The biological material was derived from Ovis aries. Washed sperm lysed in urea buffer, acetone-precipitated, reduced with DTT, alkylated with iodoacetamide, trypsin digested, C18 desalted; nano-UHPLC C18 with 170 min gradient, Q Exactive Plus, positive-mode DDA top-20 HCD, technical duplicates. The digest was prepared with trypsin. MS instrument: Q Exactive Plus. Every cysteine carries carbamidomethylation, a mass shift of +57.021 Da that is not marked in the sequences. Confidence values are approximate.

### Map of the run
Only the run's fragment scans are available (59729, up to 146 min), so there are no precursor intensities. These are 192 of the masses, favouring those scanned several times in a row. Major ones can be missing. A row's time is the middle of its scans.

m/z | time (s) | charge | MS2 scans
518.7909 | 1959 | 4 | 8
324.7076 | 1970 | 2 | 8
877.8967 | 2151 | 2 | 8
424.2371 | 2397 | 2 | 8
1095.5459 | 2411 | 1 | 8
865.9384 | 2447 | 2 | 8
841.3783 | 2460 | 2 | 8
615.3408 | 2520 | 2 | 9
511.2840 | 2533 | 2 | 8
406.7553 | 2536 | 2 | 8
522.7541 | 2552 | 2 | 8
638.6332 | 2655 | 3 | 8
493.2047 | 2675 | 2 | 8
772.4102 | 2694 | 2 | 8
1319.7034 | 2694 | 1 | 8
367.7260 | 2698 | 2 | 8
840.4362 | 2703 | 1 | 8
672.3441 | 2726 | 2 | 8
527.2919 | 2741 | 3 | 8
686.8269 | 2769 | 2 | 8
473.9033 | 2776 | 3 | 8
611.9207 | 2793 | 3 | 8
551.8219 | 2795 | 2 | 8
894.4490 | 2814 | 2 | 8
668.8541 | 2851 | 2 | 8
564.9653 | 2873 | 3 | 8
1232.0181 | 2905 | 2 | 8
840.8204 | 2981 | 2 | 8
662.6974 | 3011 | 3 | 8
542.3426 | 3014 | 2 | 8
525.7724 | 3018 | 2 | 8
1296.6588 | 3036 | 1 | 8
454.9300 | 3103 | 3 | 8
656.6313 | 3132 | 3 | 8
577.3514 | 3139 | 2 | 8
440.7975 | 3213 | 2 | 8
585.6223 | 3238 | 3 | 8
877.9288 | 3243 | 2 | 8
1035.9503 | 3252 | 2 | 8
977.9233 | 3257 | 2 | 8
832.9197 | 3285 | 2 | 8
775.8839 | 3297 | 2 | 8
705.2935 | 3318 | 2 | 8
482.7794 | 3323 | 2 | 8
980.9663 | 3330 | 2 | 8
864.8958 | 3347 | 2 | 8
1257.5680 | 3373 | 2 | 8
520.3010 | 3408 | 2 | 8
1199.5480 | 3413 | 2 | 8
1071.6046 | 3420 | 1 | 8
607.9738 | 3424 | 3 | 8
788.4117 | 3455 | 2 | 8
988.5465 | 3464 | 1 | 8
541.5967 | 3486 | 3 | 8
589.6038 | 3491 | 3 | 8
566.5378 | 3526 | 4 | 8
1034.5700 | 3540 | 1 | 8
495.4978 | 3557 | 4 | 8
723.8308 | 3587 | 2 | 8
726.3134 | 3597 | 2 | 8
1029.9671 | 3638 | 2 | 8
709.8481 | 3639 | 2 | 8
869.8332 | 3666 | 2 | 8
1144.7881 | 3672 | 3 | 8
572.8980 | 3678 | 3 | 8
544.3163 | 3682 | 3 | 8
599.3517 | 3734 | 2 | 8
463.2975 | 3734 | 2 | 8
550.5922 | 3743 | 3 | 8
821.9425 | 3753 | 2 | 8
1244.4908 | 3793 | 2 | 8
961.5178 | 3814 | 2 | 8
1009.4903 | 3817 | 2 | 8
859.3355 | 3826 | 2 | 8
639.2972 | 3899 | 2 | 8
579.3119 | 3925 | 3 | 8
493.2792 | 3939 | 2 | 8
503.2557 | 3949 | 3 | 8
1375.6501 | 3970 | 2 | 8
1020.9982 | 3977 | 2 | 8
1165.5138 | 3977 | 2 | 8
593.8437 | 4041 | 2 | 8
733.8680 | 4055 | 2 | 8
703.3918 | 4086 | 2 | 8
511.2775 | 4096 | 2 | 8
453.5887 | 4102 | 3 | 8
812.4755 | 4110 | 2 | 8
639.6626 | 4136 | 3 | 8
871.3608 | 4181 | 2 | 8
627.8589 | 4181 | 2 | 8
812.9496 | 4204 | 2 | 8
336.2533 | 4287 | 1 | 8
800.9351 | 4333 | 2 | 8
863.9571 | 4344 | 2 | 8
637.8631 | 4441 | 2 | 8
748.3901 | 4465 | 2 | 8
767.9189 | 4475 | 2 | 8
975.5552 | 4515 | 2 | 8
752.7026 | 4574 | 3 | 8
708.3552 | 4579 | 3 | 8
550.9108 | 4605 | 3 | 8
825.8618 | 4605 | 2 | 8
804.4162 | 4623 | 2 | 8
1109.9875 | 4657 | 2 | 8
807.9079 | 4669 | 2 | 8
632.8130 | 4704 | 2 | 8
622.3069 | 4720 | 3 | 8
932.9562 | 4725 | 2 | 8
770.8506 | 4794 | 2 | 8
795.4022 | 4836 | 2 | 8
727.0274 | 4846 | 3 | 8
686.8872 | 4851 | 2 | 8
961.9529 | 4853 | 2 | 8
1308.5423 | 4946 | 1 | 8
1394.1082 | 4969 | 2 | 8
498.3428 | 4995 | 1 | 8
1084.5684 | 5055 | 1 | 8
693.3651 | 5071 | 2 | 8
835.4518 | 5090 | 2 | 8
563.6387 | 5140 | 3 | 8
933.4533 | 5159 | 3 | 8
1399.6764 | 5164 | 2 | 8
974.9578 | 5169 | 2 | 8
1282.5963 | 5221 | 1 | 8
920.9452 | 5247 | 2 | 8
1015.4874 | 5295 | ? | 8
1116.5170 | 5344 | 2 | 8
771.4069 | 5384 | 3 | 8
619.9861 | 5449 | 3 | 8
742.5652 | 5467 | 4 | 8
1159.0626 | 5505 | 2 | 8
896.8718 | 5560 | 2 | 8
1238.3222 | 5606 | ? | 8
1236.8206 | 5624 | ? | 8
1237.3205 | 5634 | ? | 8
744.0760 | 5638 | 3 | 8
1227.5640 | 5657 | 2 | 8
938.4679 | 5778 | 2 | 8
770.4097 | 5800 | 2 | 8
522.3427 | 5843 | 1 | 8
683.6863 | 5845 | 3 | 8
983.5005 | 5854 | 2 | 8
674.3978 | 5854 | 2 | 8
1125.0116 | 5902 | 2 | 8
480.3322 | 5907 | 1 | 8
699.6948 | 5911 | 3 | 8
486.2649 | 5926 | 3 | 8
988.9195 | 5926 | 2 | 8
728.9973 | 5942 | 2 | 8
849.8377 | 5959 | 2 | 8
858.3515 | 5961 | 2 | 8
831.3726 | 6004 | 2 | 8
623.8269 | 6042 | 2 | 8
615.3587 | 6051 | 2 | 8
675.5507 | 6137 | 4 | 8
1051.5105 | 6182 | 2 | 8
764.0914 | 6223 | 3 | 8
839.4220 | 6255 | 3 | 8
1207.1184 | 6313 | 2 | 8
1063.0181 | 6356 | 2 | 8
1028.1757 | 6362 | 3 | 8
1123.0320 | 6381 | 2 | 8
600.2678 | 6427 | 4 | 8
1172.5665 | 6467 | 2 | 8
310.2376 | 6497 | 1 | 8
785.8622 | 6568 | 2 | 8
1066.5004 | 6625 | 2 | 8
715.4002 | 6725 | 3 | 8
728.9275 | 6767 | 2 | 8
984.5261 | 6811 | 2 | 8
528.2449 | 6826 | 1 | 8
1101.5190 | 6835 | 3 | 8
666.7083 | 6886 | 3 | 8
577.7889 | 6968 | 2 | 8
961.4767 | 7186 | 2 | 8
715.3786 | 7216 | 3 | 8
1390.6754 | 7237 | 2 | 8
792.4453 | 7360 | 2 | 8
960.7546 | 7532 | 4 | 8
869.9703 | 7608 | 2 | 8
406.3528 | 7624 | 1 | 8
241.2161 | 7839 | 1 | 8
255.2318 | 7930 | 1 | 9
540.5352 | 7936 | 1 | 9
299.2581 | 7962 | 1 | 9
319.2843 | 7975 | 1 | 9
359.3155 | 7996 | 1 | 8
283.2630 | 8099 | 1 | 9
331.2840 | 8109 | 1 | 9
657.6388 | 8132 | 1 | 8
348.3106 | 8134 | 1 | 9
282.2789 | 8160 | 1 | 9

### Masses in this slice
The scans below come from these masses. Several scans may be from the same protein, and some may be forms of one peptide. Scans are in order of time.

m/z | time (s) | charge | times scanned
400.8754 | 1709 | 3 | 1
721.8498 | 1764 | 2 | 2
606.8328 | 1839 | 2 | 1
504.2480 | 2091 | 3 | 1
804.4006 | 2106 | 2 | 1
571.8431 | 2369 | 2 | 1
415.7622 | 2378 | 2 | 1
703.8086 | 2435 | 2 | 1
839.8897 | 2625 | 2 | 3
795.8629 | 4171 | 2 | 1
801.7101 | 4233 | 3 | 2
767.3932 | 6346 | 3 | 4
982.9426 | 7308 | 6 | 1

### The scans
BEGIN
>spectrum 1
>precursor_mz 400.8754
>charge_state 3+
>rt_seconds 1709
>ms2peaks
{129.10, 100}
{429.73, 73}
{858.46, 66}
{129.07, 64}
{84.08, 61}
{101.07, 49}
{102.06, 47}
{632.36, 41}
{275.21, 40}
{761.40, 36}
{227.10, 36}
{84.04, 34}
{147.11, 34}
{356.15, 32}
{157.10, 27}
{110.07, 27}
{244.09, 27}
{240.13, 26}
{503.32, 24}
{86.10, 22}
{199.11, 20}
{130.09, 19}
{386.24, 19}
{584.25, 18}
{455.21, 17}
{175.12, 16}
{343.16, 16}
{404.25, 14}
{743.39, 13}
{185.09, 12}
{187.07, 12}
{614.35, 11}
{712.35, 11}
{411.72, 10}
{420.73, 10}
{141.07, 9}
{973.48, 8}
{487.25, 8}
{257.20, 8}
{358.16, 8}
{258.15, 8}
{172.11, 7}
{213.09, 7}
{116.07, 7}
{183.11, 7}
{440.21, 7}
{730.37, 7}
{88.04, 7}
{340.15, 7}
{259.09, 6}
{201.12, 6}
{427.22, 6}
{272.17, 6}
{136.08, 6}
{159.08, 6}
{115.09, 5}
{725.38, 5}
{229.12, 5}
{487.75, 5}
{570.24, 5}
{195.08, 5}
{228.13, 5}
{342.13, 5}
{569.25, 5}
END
Peak labels: y(1) at 147.11 | y(2) at 275.21 | y(3) at 404.25 | y(4) at 503.32 | y(5) at 632.36 | y(6) at 761.40 | y(7) at 858.46 | y(7)++ at 429.73 | y(8) at 973.48 | b(2) at 157.10 | b(3) at 228.13 | b(4) at 343.16 | b(5) at 440.21 | b(6) at 569.25 | y(1)-NH3 at 130.09 | y(2)-H2O at 257.20 | y(3)-H2O at 386.24 | y(5)-H2O at 614.35 | y(6)-H2O at 743.39 | y(7)-H2O++ at 420.73 | a(2) at 129.10 | int GA-CO at 101.07 | int GA at 129.07 | int AD-CO at 159.08 | int DP-CO at 185.09 | int AD at 187.07 | int PE-CO at 199.11 | int EV-CO at 201.12 | int DP at 213.09 | int PE at 227.10 | int EV at 229.12 | int EK-H2O at 240.13 | int GAD at 244.09 | int EK at 258.15 | int EE at 259.09 | int EEV-H2O at 340.15 | int DPE at 342.13 | int PEE at 356.15 | int EEV at 358.16 | int PEEV at 455.21 | int PEEVE at 584.25 | int PEEVEK at 712.35 | imm(E-H2O) at 84.04 | imm(K-NH3) at 84.08 | imm(D) at 88.04 | imm(E) at 102.06
What it could be:
- VGADPEEVEKK [99%]

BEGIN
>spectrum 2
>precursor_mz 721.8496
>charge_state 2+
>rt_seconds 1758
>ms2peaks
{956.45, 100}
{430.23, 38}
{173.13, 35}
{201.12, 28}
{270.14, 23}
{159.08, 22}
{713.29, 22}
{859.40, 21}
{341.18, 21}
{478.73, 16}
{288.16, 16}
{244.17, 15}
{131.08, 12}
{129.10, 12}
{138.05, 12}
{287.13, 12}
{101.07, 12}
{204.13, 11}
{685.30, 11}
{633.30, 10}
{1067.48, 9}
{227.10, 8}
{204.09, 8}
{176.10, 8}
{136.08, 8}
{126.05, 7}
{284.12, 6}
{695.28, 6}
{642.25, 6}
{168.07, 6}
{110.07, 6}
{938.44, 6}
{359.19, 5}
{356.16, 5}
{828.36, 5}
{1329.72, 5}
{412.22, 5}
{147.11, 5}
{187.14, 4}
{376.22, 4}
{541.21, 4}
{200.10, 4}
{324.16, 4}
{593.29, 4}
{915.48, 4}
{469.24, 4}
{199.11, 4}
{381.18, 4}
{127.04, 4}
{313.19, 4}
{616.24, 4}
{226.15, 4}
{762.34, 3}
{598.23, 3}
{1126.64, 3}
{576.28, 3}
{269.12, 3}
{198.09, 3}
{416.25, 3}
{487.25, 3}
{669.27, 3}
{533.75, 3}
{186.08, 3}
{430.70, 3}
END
Peak labels: y(1) at 147.11 | y(2) at 244.17 | y(4) at 416.25 | y(5) at 576.28 | y(6) at 633.30 | y(7) at 762.34 | y(8) at 859.40 | y(9) at 956.45 | y(9)++ at 478.73 | b(2) at 201.12 | b(3) at 288.16 | b(4) at 359.19 | b(5) at 487.25 | y(1)-H2O at 129.10 | y(2)-H2O at 226.15 | y(9)-H2O at 938.44 | y(10)-NH3 at 1067.48 | y(10)-H2O++ at 533.75 | b(3)-H2O at 270.14 | b(4)-H2O at 341.18 | b(5)-H2O at 469.24 | a(2) at 173.13 | int SA-CO at 131.08 | int SA at 159.08 | int PE-CO at 199.11 | int AQ at 200.10 | int PE at 227.10 | int SAQ-H2O at 269.12 | int PEG at 284.12 | int SAQ at 287.13 | int PPE at 324.16 | int PPEG at 381.18 | int PPEGC at 541.21 | int PEGCTA at 616.24 | int PPEGCT at 642.25 | imm(Q) at 101.07
What it could be:
- SLSAQPPEGCTAPK [99%]

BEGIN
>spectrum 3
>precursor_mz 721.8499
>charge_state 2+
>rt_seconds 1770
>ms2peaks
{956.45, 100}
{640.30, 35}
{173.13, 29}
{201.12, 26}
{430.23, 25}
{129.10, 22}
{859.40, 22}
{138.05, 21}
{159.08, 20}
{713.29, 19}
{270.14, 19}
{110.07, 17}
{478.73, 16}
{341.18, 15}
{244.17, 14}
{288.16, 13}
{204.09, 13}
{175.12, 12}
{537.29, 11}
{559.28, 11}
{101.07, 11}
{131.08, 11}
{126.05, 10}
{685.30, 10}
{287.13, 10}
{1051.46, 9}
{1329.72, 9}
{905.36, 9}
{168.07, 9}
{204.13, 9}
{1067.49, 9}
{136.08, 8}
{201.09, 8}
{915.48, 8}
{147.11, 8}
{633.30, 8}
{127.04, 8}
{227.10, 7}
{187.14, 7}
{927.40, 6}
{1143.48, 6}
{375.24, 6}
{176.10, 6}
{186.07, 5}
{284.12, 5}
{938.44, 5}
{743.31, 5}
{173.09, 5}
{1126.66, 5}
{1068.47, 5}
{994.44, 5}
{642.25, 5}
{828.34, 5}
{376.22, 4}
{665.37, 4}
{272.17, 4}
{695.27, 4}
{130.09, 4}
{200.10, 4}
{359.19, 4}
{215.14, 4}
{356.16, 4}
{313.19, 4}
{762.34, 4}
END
The same precursor as scan 2 and at about the same time. Shared peaks include scan 2's b(4), y(1), y(2), y(6), y(7), y(8), y(9) and y(9)++.
Peak labels: y(1) at 147.11 | y(2) at 244.17 | y(6) at 633.30 | y(7) at 762.34 | y(8) at 859.40 | y(9) at 956.45 | y(9)++ at 478.73 | b(2) at 201.12 | b(3) at 288.16 | b(4) at 359.19 | y(1)-H2O at 129.10 | y(1)-NH3 at 130.09 | y(9)-H2O at 938.44 | y(10)-NH3 at 1067.49 | b(3)-H2O at 270.14 | b(4)-H2O at 341.18 | a(2) at 173.13 | int PEG at 284.12 | int SAQ at 287.13 | int PPEGCT at 642.25 | imm(Q) at 101.07
What it could be:
- SLSAQPPEGCTAPK [99%]

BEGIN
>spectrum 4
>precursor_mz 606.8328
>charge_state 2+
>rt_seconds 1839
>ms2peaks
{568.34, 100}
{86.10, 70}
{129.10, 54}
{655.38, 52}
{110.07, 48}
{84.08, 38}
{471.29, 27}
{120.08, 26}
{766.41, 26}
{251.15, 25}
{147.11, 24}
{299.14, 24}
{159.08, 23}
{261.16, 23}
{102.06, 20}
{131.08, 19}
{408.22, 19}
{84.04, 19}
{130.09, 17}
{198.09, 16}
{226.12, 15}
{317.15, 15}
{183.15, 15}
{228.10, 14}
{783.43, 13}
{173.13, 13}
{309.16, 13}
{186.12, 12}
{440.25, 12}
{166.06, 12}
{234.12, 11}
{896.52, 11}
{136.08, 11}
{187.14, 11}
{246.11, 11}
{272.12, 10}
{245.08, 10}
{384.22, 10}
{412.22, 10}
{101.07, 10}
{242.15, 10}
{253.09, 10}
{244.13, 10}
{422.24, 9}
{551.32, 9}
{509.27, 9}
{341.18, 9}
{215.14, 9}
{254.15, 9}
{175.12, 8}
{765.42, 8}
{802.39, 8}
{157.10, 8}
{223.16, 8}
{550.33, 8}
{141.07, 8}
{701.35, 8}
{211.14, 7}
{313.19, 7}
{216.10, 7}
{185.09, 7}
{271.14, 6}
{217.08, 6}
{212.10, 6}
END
Peak labels: y(1) at 147.11 | y(4) at 471.29 | y(5) at 568.34 | y(6) at 655.38 | y(7) at 783.43 | y(8) at 896.52 | b(2) at 159.08 | b(3) at 216.10 | b(4) at 317.15 | y(1)-H2O at 129.10 | y(1)-NH3 at 130.09 | y(5)-NH3 at 551.32 | y(7)-H2O at 765.42 | y(7)-NH3 at 766.41 | y(8)-NH3++ at 440.25 | b(2)-H2O at 141.07 | b(3)-H2O at 198.09 | b(4)-H2O at 299.14 | b(5)-H2O at 412.22 | a(2) at 131.08 | int SP-CO at 157.10 | int SP at 185.09 | int TL-CO at 187.14 | int PN at 212.10 | int TL at 215.14 | int SGT-H2O at 228.10 | int LQ at 242.15 | int SGT at 246.11 | int PPN at 309.16 | int PPNL at 422.24 | imm(Q-NH3) at 84.04 | imm(K-NH3) at 84.08 | imm(L/I) at 86.10 | imm(Q) at 101.07
What it could be:
- ASGTLQSPPNLK [95%]

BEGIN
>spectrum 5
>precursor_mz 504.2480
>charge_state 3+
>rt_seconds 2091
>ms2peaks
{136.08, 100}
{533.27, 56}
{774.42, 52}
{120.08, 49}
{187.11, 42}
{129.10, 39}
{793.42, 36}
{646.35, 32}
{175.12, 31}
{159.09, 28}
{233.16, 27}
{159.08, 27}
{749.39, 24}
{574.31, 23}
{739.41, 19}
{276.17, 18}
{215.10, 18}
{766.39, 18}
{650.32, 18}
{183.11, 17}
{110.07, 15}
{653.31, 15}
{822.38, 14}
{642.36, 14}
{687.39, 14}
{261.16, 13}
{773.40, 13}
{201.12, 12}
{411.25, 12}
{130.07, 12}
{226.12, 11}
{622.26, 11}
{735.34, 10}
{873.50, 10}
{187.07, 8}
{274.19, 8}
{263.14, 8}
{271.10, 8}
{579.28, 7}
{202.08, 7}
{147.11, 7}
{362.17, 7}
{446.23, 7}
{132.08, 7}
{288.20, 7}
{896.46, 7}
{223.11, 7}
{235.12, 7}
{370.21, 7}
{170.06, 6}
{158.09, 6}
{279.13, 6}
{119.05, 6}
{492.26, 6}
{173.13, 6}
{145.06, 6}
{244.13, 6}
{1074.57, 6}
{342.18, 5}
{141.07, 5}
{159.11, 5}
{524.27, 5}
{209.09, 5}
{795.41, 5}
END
Peak labels: y(1) at 175.12 | y(2) at 274.19 | y(3) at 411.25 | y(4) at 574.31 | y(5) at 687.39 | y(6) at 774.42 | y(7) at 873.50 | y(10) at 1074.57 | b(2) at 187.07 | y(1)-NH3 at 158.09 | a(2) at 159.08 | int SGG at 202.08 | int GSV-H2O at 226.12 | int GSV at 244.13 | imm(H) at 110.07 | imm(Y) at 136.08
What it could be:
- DAYSGGSVSLYHVR [99%]

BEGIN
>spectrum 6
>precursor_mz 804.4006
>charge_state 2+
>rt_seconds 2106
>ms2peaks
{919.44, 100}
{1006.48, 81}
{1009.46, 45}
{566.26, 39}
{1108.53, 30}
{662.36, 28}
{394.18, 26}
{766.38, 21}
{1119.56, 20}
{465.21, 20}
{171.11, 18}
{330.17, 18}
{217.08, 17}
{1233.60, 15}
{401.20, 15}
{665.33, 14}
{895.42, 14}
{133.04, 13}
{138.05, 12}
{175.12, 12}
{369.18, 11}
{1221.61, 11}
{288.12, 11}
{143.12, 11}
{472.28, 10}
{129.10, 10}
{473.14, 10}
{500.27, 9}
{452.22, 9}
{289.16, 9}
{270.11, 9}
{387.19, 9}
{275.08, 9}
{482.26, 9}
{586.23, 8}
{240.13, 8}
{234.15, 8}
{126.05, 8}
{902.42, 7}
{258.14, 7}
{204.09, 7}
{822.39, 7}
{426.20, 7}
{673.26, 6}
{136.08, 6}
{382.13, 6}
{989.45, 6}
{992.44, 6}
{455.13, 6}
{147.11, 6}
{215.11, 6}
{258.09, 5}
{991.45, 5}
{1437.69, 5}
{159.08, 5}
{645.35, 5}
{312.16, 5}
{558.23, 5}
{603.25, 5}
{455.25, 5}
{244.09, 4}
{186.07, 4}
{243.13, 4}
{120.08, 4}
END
Peak labels: y(1) at 147.11 | y(2) at 234.15 | y(3) at 394.18 | y(4) at 465.21 | y(5) at 566.26 | y(6) at 665.33 | y(7) at 766.38 | y(8) at 895.42 | y(9) at 1009.46 | y(10) at 1108.53 | y(11) at 1221.61 | y(13) at 1437.69 | b(2) at 171.11 | b(3) at 258.14 | b(4) at 387.19 | b(5) at 500.27 | y(1)-H2O at 129.10 | y(9)-H2O at 991.45 | y(9)-NH3 at 992.44 | b(3)-H2O at 240.13 | b(4)-H2O at 369.18 | b(5)-H2O at 482.26 | a(2) at 143.12 | a(5) at 472.28 | int ASE-H2O at 270.11 | int ASE at 288.12 | int SEL-H2O at 312.16 | int SEL at 330.17 | int ASEL at 401.20 | imm(C(cam)) at 133.04
What it could be:
- VASELVNETVTACSK [99%]
Looks chimeric with: GGTCNLSPCPLYNR (2+, m/z 804.87): y(1) at 175.12 | y(2) at 289.16 | y(3) at 452.22 | y(5) at 662.36 | y(6) at 822.39 | y(7) at 919.44 | y(8) at 1006.48 | y(9) at 1119.56 | y(10) at 1233.60

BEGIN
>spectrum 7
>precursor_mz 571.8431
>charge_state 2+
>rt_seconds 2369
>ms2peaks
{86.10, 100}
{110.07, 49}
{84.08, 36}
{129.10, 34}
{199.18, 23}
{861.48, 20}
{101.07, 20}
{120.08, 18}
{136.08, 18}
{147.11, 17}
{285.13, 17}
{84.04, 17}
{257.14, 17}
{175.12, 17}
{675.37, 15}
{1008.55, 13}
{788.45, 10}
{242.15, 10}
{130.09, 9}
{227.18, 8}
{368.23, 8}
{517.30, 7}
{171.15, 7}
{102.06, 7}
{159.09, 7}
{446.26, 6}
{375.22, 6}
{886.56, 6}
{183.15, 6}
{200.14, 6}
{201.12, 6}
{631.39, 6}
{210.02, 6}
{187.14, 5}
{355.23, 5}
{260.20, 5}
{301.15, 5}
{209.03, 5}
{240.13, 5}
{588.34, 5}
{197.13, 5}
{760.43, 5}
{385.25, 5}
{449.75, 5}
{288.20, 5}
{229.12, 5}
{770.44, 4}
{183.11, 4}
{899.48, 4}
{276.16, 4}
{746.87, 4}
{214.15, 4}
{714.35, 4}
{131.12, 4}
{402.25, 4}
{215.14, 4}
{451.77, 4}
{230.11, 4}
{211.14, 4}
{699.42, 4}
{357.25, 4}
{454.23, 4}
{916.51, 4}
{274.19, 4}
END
Peak labels: y(1) at 147.11 | y(2) at 276.16 | y(3) at 375.22 | y(4) at 446.26 | y(5) at 517.30 | y(6) at 588.34 | y(7) at 675.37 | y(8) at 788.45 | y(9) at 916.51 | b(2) at 227.18 | b(3) at 355.23 | y(1)-H2O at 129.10 | y(1)-NH3 at 130.09 | y(8)-H2O at 770.44 | y(9)-NH3 at 899.48 | y(9)-H2O++ at 449.75 | a(2) at 199.18 | int SAA at 230.11 | int AAV at 242.15 | int SAAA at 301.15 | imm(E-H2O) at 84.04 | imm(K-NH3) at 84.08 | imm(L/I) at 86.10 | imm(Q) at 101.07 | imm(E) at 102.06
What it could be:
- LLQLSAAAVEK [99%]

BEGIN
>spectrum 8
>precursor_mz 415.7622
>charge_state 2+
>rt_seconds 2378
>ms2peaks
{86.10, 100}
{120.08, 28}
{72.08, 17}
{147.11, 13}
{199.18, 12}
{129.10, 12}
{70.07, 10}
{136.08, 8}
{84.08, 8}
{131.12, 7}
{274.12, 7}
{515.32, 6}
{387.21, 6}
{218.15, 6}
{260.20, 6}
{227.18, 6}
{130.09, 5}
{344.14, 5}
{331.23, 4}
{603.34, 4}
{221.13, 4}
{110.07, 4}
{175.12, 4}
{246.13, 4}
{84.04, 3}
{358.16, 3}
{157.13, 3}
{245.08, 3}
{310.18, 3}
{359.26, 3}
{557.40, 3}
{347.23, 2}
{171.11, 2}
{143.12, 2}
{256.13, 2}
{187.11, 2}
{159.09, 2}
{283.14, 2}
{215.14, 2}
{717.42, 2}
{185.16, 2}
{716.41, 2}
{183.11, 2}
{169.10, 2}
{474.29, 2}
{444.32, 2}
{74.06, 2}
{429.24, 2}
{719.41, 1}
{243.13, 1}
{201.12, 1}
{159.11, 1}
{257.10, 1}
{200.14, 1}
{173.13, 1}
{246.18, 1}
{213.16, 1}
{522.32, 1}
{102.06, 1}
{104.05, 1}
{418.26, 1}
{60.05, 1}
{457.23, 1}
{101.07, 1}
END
Peak labels: y(1) at 147.11 | y(2) at 218.15 | y(3) at 331.23 | y(4) at 444.32 | y(5) at 557.40 | y(6) at 717.42 | b(2) at 274.12 | b(3) at 387.21 | y(1)-H2O at 129.10 | y(1)-NH3 at 130.09 | y(2)-H2O at 200.14 | y(2)-NH3 at 201.12 | a(2) at 246.13 | int LI-CO at 199.18 | int LI at 227.18 | imm(K-NH3) at 84.08 | imm(L/I) at 86.10
What it could be:
- LCLIIAK [95%]

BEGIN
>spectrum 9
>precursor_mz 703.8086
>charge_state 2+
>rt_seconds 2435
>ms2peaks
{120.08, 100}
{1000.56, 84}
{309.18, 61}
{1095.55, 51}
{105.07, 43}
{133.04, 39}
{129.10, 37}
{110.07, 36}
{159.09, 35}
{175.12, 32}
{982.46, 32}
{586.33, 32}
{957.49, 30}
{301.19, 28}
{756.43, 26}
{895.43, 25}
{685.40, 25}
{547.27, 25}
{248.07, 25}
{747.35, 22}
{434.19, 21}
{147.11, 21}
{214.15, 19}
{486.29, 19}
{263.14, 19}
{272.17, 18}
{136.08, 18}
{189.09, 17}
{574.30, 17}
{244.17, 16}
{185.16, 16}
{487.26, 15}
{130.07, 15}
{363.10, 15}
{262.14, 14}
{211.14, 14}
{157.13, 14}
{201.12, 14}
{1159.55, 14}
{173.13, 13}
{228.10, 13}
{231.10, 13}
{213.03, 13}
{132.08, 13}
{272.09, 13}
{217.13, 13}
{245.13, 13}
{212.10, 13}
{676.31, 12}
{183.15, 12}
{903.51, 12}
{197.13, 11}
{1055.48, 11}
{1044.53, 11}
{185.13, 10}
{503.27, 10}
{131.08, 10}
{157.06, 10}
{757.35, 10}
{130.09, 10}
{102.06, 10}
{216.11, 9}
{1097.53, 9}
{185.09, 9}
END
Peak labels: y(1) at 147.11 | y(2) at 262.14 | y(4) at 434.19 | y(5) at 547.27 | y(6) at 676.31 | y(7) at 747.35 | y(9) at 957.49 | y(10) at 1044.53 | y(11) at 1159.55 | b(2) at 248.07 | b(3) at 363.10 | y(1)-H2O at 129.10 | y(1)-NH3 at 130.09 | imm(E) at 102.06 | imm(C(cam)) at 133.04
What it could be:
- SCDSPLAELGDDK [99%]

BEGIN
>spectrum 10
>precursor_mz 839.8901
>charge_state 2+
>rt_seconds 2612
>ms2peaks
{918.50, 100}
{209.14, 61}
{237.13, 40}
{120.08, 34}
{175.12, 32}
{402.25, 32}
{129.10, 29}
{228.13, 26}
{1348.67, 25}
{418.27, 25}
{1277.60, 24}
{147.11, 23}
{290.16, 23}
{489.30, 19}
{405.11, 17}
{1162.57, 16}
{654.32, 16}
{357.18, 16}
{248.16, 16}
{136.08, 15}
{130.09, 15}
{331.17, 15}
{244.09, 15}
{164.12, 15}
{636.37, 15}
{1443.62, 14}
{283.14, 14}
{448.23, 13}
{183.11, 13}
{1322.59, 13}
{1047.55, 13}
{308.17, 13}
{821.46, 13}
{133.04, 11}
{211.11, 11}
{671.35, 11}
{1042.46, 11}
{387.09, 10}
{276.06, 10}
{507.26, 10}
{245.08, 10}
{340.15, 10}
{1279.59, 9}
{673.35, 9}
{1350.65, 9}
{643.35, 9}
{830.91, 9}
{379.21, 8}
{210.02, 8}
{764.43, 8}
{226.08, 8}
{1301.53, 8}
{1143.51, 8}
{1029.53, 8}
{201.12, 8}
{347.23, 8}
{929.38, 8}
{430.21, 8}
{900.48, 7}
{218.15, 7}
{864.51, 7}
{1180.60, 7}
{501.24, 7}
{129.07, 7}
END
Peak labels: y(1) at 147.11 | y(2) at 248.16 | y(4) at 418.27 | y(5) at 489.30 | y(6) at 636.37 | y(8) at 764.43 | y(10) at 918.50 | y(11) at 1047.55 | y(12) at 1162.57 | b(2) at 228.13 | b(3) at 357.18 | y(1)-H2O at 129.10 | y(1)-NH3 at 130.09 | y(11)-H2O at 1029.53 | b(2)-NH3 at 211.11 | b(3)-NH3 at 340.15 | int PGGA at 283.14 | int ECD-H2O at 387.09 | int ECD at 405.11 | int PGGAF at 430.21 | int PGGAFA at 501.24 | imm(F) at 120.08 | imm(C(cam)) at 133.04
What it could be:
- LNECDEPGGAFAGLTK [99%]

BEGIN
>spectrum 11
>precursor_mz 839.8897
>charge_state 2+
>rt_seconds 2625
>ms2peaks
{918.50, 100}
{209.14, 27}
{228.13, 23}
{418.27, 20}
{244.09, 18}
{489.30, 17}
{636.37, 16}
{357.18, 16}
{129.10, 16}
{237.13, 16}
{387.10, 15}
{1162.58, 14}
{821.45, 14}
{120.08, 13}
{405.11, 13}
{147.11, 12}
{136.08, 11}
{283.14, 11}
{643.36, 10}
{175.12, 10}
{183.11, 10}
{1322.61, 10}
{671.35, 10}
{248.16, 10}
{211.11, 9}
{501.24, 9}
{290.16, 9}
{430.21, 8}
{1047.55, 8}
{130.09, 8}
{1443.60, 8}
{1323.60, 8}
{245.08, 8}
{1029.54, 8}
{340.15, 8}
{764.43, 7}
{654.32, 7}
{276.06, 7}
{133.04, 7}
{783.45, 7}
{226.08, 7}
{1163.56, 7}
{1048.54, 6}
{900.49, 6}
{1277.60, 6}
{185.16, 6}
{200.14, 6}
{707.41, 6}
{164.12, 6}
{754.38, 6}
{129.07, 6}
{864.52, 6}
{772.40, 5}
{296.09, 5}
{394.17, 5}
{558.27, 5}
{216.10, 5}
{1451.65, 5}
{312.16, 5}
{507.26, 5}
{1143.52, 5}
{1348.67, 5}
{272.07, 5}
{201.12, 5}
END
Same precursor as scan 10 and at about the same time. Shared peaks include scan 10's y(2), y(4), y(5), y(6), y(8), y(10), y(11) and y(12).
Peak labels: y(1) at 147.11 | y(2) at 248.16 | y(4) at 418.27 | y(5) at 489.30 | y(6) at 636.37 | y(7) at 707.41 | y(8) at 764.43 | y(9) at 821.45 | y(10) at 918.50 | y(11) at 1047.55 | y(12) at 1162.58 | y(13) at 1322.61 | y(14) at 1451.65 | b(2) at 228.13 | b(3) at 357.18 | y(1)-H2O at 129.10 | y(1)-NH3 at 130.09 | y(10)-H2O at 900.49 | y(11)-H2O at 1029.54 | b(2)-NH3 at 211.11 | b(3)-NH3 at 340.15 | a(2) at 200.14 | int GA at 129.07 | int NE-CO at 216.10 | int NE-H2O at 226.08 | int NE at 244.09 | int DE at 245.08 | int CD at 276.06 | int PGGA at 283.14 | int ECD-H2O at 387.10 | int ECD at 405.11 | int PGGAF at 430.21 | int PGGAFA at 501.24 | imm(F) at 120.08 | imm(C(cam)) at 133.04
What it could be:
- LNECDEPGGAFAGLTK [99%]

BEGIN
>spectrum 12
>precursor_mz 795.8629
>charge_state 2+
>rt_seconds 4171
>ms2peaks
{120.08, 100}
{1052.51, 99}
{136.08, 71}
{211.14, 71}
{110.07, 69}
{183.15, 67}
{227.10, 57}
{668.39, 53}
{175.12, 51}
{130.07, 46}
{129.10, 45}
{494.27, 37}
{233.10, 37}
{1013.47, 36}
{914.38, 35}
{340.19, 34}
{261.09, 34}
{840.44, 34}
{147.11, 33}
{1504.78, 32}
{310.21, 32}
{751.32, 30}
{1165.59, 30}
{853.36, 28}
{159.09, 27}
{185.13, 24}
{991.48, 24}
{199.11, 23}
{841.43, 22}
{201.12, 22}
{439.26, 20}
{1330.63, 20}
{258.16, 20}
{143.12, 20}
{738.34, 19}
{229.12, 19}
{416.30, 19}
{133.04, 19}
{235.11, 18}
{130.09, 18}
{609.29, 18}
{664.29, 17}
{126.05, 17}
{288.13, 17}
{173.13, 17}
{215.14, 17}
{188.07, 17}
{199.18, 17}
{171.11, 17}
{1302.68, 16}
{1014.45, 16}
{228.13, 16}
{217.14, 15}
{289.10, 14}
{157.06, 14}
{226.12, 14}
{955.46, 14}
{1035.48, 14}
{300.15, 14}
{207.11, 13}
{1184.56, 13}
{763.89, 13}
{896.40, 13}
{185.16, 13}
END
Peak labels: y(1) at 147.11 | y(5) at 664.29 | y(6) at 751.32 | y(7) at 914.38 | y(8) at 1013.47 | y(11) at 1330.63 | b(2) at 261.09 | y(1)-H2O at 129.10 | y(1)-NH3 at 130.09 | y(7)-H2O at 896.40 | a(2) at 233.10 | imm(F) at 120.08 | imm(C(cam)) at 133.04 | imm(Y) at 136.08
What it could be:
- MEFGIVYSCLEDK [99%]
Looks chimeric with: YASICQQNGIVPIVEPEILPDGDHDLKR (4+, m/z 794.91): y(1) at 175.12 | b(2) at 235.11 | y(3) at 416.30 | y(5) at 668.39 | y(8) at 955.46 | y(9) at 1052.51 | y(10) at 1165.59 | y(13) at 1504.78

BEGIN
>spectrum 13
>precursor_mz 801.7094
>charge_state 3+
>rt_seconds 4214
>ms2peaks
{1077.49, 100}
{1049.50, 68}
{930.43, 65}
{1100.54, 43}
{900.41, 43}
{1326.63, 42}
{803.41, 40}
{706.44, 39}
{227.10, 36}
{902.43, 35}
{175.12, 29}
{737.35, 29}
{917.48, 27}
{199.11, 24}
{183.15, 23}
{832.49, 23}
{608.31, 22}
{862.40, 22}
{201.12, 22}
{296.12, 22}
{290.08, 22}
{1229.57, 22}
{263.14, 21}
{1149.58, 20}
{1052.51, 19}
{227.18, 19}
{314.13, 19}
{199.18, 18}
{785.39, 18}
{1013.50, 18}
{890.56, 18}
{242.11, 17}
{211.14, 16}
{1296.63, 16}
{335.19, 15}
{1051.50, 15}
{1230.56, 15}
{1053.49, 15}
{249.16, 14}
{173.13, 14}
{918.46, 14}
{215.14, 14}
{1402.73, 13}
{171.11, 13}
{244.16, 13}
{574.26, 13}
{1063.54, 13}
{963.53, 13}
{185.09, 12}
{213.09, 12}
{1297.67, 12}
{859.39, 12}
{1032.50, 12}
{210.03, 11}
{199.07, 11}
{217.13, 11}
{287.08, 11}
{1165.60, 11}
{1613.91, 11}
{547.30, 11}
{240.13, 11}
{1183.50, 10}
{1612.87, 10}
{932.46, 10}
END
Peak labels: y(3) at 335.19 | y(5) at 608.31 | y(6) at 737.35 | y(7) at 900.41 | y(8) at 1013.50 | y(9) at 1100.54 | y(10) at 1229.57 | y(11) at 1326.63 | b(6) at 574.26 | b(9) at 859.39 | b(10) at 930.43 | b(11) at 1077.49 | a(10) at 902.43 | a(11) at 1049.50 | int PES-H2O at 296.12 | int PES at 314.13
What it could be:
- SGDASRPTSAFPESLYECLSTK [99%]

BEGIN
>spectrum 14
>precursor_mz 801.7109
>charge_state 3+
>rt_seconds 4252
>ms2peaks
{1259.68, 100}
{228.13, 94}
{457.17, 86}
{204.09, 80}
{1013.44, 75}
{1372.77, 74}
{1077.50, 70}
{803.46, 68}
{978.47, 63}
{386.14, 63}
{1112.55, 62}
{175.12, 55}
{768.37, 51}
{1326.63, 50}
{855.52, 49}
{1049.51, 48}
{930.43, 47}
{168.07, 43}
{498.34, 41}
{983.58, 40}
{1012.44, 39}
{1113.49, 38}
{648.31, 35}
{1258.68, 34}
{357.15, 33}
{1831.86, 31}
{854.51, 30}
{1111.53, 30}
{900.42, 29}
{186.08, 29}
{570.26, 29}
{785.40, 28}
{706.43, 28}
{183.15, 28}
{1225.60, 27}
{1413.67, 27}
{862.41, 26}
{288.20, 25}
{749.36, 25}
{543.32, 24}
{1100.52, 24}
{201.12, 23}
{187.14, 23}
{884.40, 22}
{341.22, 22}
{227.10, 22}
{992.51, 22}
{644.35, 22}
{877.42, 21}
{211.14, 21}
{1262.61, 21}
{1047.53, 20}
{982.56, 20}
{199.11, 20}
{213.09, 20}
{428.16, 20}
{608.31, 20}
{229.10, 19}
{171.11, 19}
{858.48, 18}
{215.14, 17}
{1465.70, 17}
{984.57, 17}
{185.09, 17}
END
Same precursor as scan 13. Recurring here: that scan's b(10), b(11), y(5), y(7) and y(11).
Peak labels: y(5) at 608.31 | y(7) at 900.42 | y(11) at 1326.63 | b(10) at 930.43 | b(11) at 1077.50 | a(11) at 1049.51
What it could be:
- SGDASRPTSAFPESLYECLSTK [60%]
- none of these [40%]

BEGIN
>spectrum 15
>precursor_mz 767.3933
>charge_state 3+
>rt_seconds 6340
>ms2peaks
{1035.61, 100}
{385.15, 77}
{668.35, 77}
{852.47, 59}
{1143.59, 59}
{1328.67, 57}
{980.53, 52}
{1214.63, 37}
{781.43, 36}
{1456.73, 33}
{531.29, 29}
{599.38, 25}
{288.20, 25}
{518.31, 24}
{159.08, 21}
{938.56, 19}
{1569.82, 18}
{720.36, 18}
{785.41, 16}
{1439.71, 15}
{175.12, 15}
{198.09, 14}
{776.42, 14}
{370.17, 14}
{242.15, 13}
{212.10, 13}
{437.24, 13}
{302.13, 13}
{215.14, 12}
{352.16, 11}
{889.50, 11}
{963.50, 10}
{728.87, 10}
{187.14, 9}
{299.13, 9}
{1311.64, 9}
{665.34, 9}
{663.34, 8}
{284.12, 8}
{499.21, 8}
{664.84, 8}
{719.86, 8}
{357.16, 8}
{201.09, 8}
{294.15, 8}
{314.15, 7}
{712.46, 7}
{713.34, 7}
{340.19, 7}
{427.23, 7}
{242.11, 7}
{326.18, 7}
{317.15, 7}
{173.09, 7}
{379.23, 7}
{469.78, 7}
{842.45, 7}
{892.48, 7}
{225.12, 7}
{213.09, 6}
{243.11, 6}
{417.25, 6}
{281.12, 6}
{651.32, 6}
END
Peak labels: y(1) at 175.12 | y(2) at 288.20 | y(3) at 417.25 | y(4) at 531.29 | y(5) at 668.35 | y(6) at 781.43 | y(7) at 852.47 | y(8) at 980.53 | y(9) at 1143.59 | y(10) at 1214.63 | y(11) at 1328.67 | y(11)++ at 664.84 | y(12) at 1456.73 | y(12)++ at 728.87 | y(13) at 1569.82 | y(13)++ at 785.41 | y(15)++ at 892.48 | b(2) at 159.08 | b(4) at 317.15 | y(5)-NH3 at 651.32 | y(8)-NH3 at 963.50 | y(11)-NH3 at 1311.64 | y(12)-NH3 at 1439.71 | y(12)-H2O++ at 719.86 | y(12)-NH3++ at 720.36 | b(3)-H2O at 198.09 | b(4)-H2O at 299.13 | b(5)-H2O at 370.17 | b(6)-H2O at 499.21 | b(8)-H2O at 713.34 | int TA at 173.09 | int TL-CO at 187.14 | int AE at 201.09 | int TL at 215.14 | int LQ at 242.15 | int QN at 243.11 | int TAE-H2O at 284.12 | int TAE at 302.13 | int QNA at 314.15 | int LQNA at 427.23 | y(11)++ isotope at 665.34
What it could be:
- GTGTAETLLQNAYQAIHNELR [99%]

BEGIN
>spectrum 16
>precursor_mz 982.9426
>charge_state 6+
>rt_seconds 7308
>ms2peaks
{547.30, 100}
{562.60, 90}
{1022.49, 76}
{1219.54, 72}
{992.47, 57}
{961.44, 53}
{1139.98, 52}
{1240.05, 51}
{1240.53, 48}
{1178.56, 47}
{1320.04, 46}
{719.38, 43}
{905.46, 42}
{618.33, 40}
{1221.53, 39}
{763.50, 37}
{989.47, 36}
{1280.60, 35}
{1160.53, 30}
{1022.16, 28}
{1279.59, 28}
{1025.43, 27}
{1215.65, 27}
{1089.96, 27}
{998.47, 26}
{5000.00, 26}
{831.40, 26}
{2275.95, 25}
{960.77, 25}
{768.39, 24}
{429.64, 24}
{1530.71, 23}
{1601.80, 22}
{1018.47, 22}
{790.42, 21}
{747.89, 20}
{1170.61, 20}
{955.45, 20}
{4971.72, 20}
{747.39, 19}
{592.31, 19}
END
Peak labels: no ion series assigned
What it could be: unidentified

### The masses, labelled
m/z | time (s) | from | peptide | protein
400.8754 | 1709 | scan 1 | VGADPEEVEKK | A-kinase anchor 110kDa C-terminal domain-containing protein (A0A836ALW4)
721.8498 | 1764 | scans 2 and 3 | SLSAQPPEGCTAPK | A-kinase anchor 110kDa C-terminal domain-containing protein (A0A836ALW4)
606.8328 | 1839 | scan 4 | ASGTLQSPPNLK | A-kinase anchor 110kDa C-terminal domain-containing protein (A0A836ALW4)
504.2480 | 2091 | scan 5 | DAYSGGSVSLYHVR | PSMB5
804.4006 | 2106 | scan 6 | VASELVNETVTACSK | A-kinase anchor 110kDa C-terminal domain-containing protein (A0A836ALW4)
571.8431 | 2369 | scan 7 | LLQLSAAAVEK | A-kinase anchor 110kDa C-terminal domain-containing protein (A0A836ALW4)
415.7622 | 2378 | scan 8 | LCLIIAK | A-kinase anchor 110kDa C-terminal domain-containing protein (A0A836ALW4)
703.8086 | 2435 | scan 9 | SCDSPLAELGDDK | A-kinase anchor 110kDa C-terminal domain-containing protein (A0A836ALW4)
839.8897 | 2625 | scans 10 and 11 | LNECDEPGGAFAGLTK | A-kinase anchor 110kDa C-terminal domain-containing protein (A0A836ALW4)
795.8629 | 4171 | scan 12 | MEFGIVYSCLEDK | Inositol monophosphatase 1 (A0A836ACT4)
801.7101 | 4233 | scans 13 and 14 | SGDASRPTSAFPESLYECLSTK | A-kinase anchor 110kDa C-terminal domain-containing protein (A0A836ALW4)
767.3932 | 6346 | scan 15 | GTGTAETLLQNAYQAIHNELR | A-kinase anchor 110kDa C-terminal domain-containing protein (A0A836ALW4)
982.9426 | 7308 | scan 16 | unlabelled | -

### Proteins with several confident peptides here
- Scans 1, 2, 3, 4, 6, 7, 8, 9, 10, 11, 13 and 15: 10 peptides of A-kinase anchor 110kDa C-terminal domain-containing protein (JEQ12_015055, A0A836ALW4). These scans cover residues 62-76, 90-101, 467-477, 525-540, 565-641 and 688-698 of its 738 residues. Scan 14 may belong here too.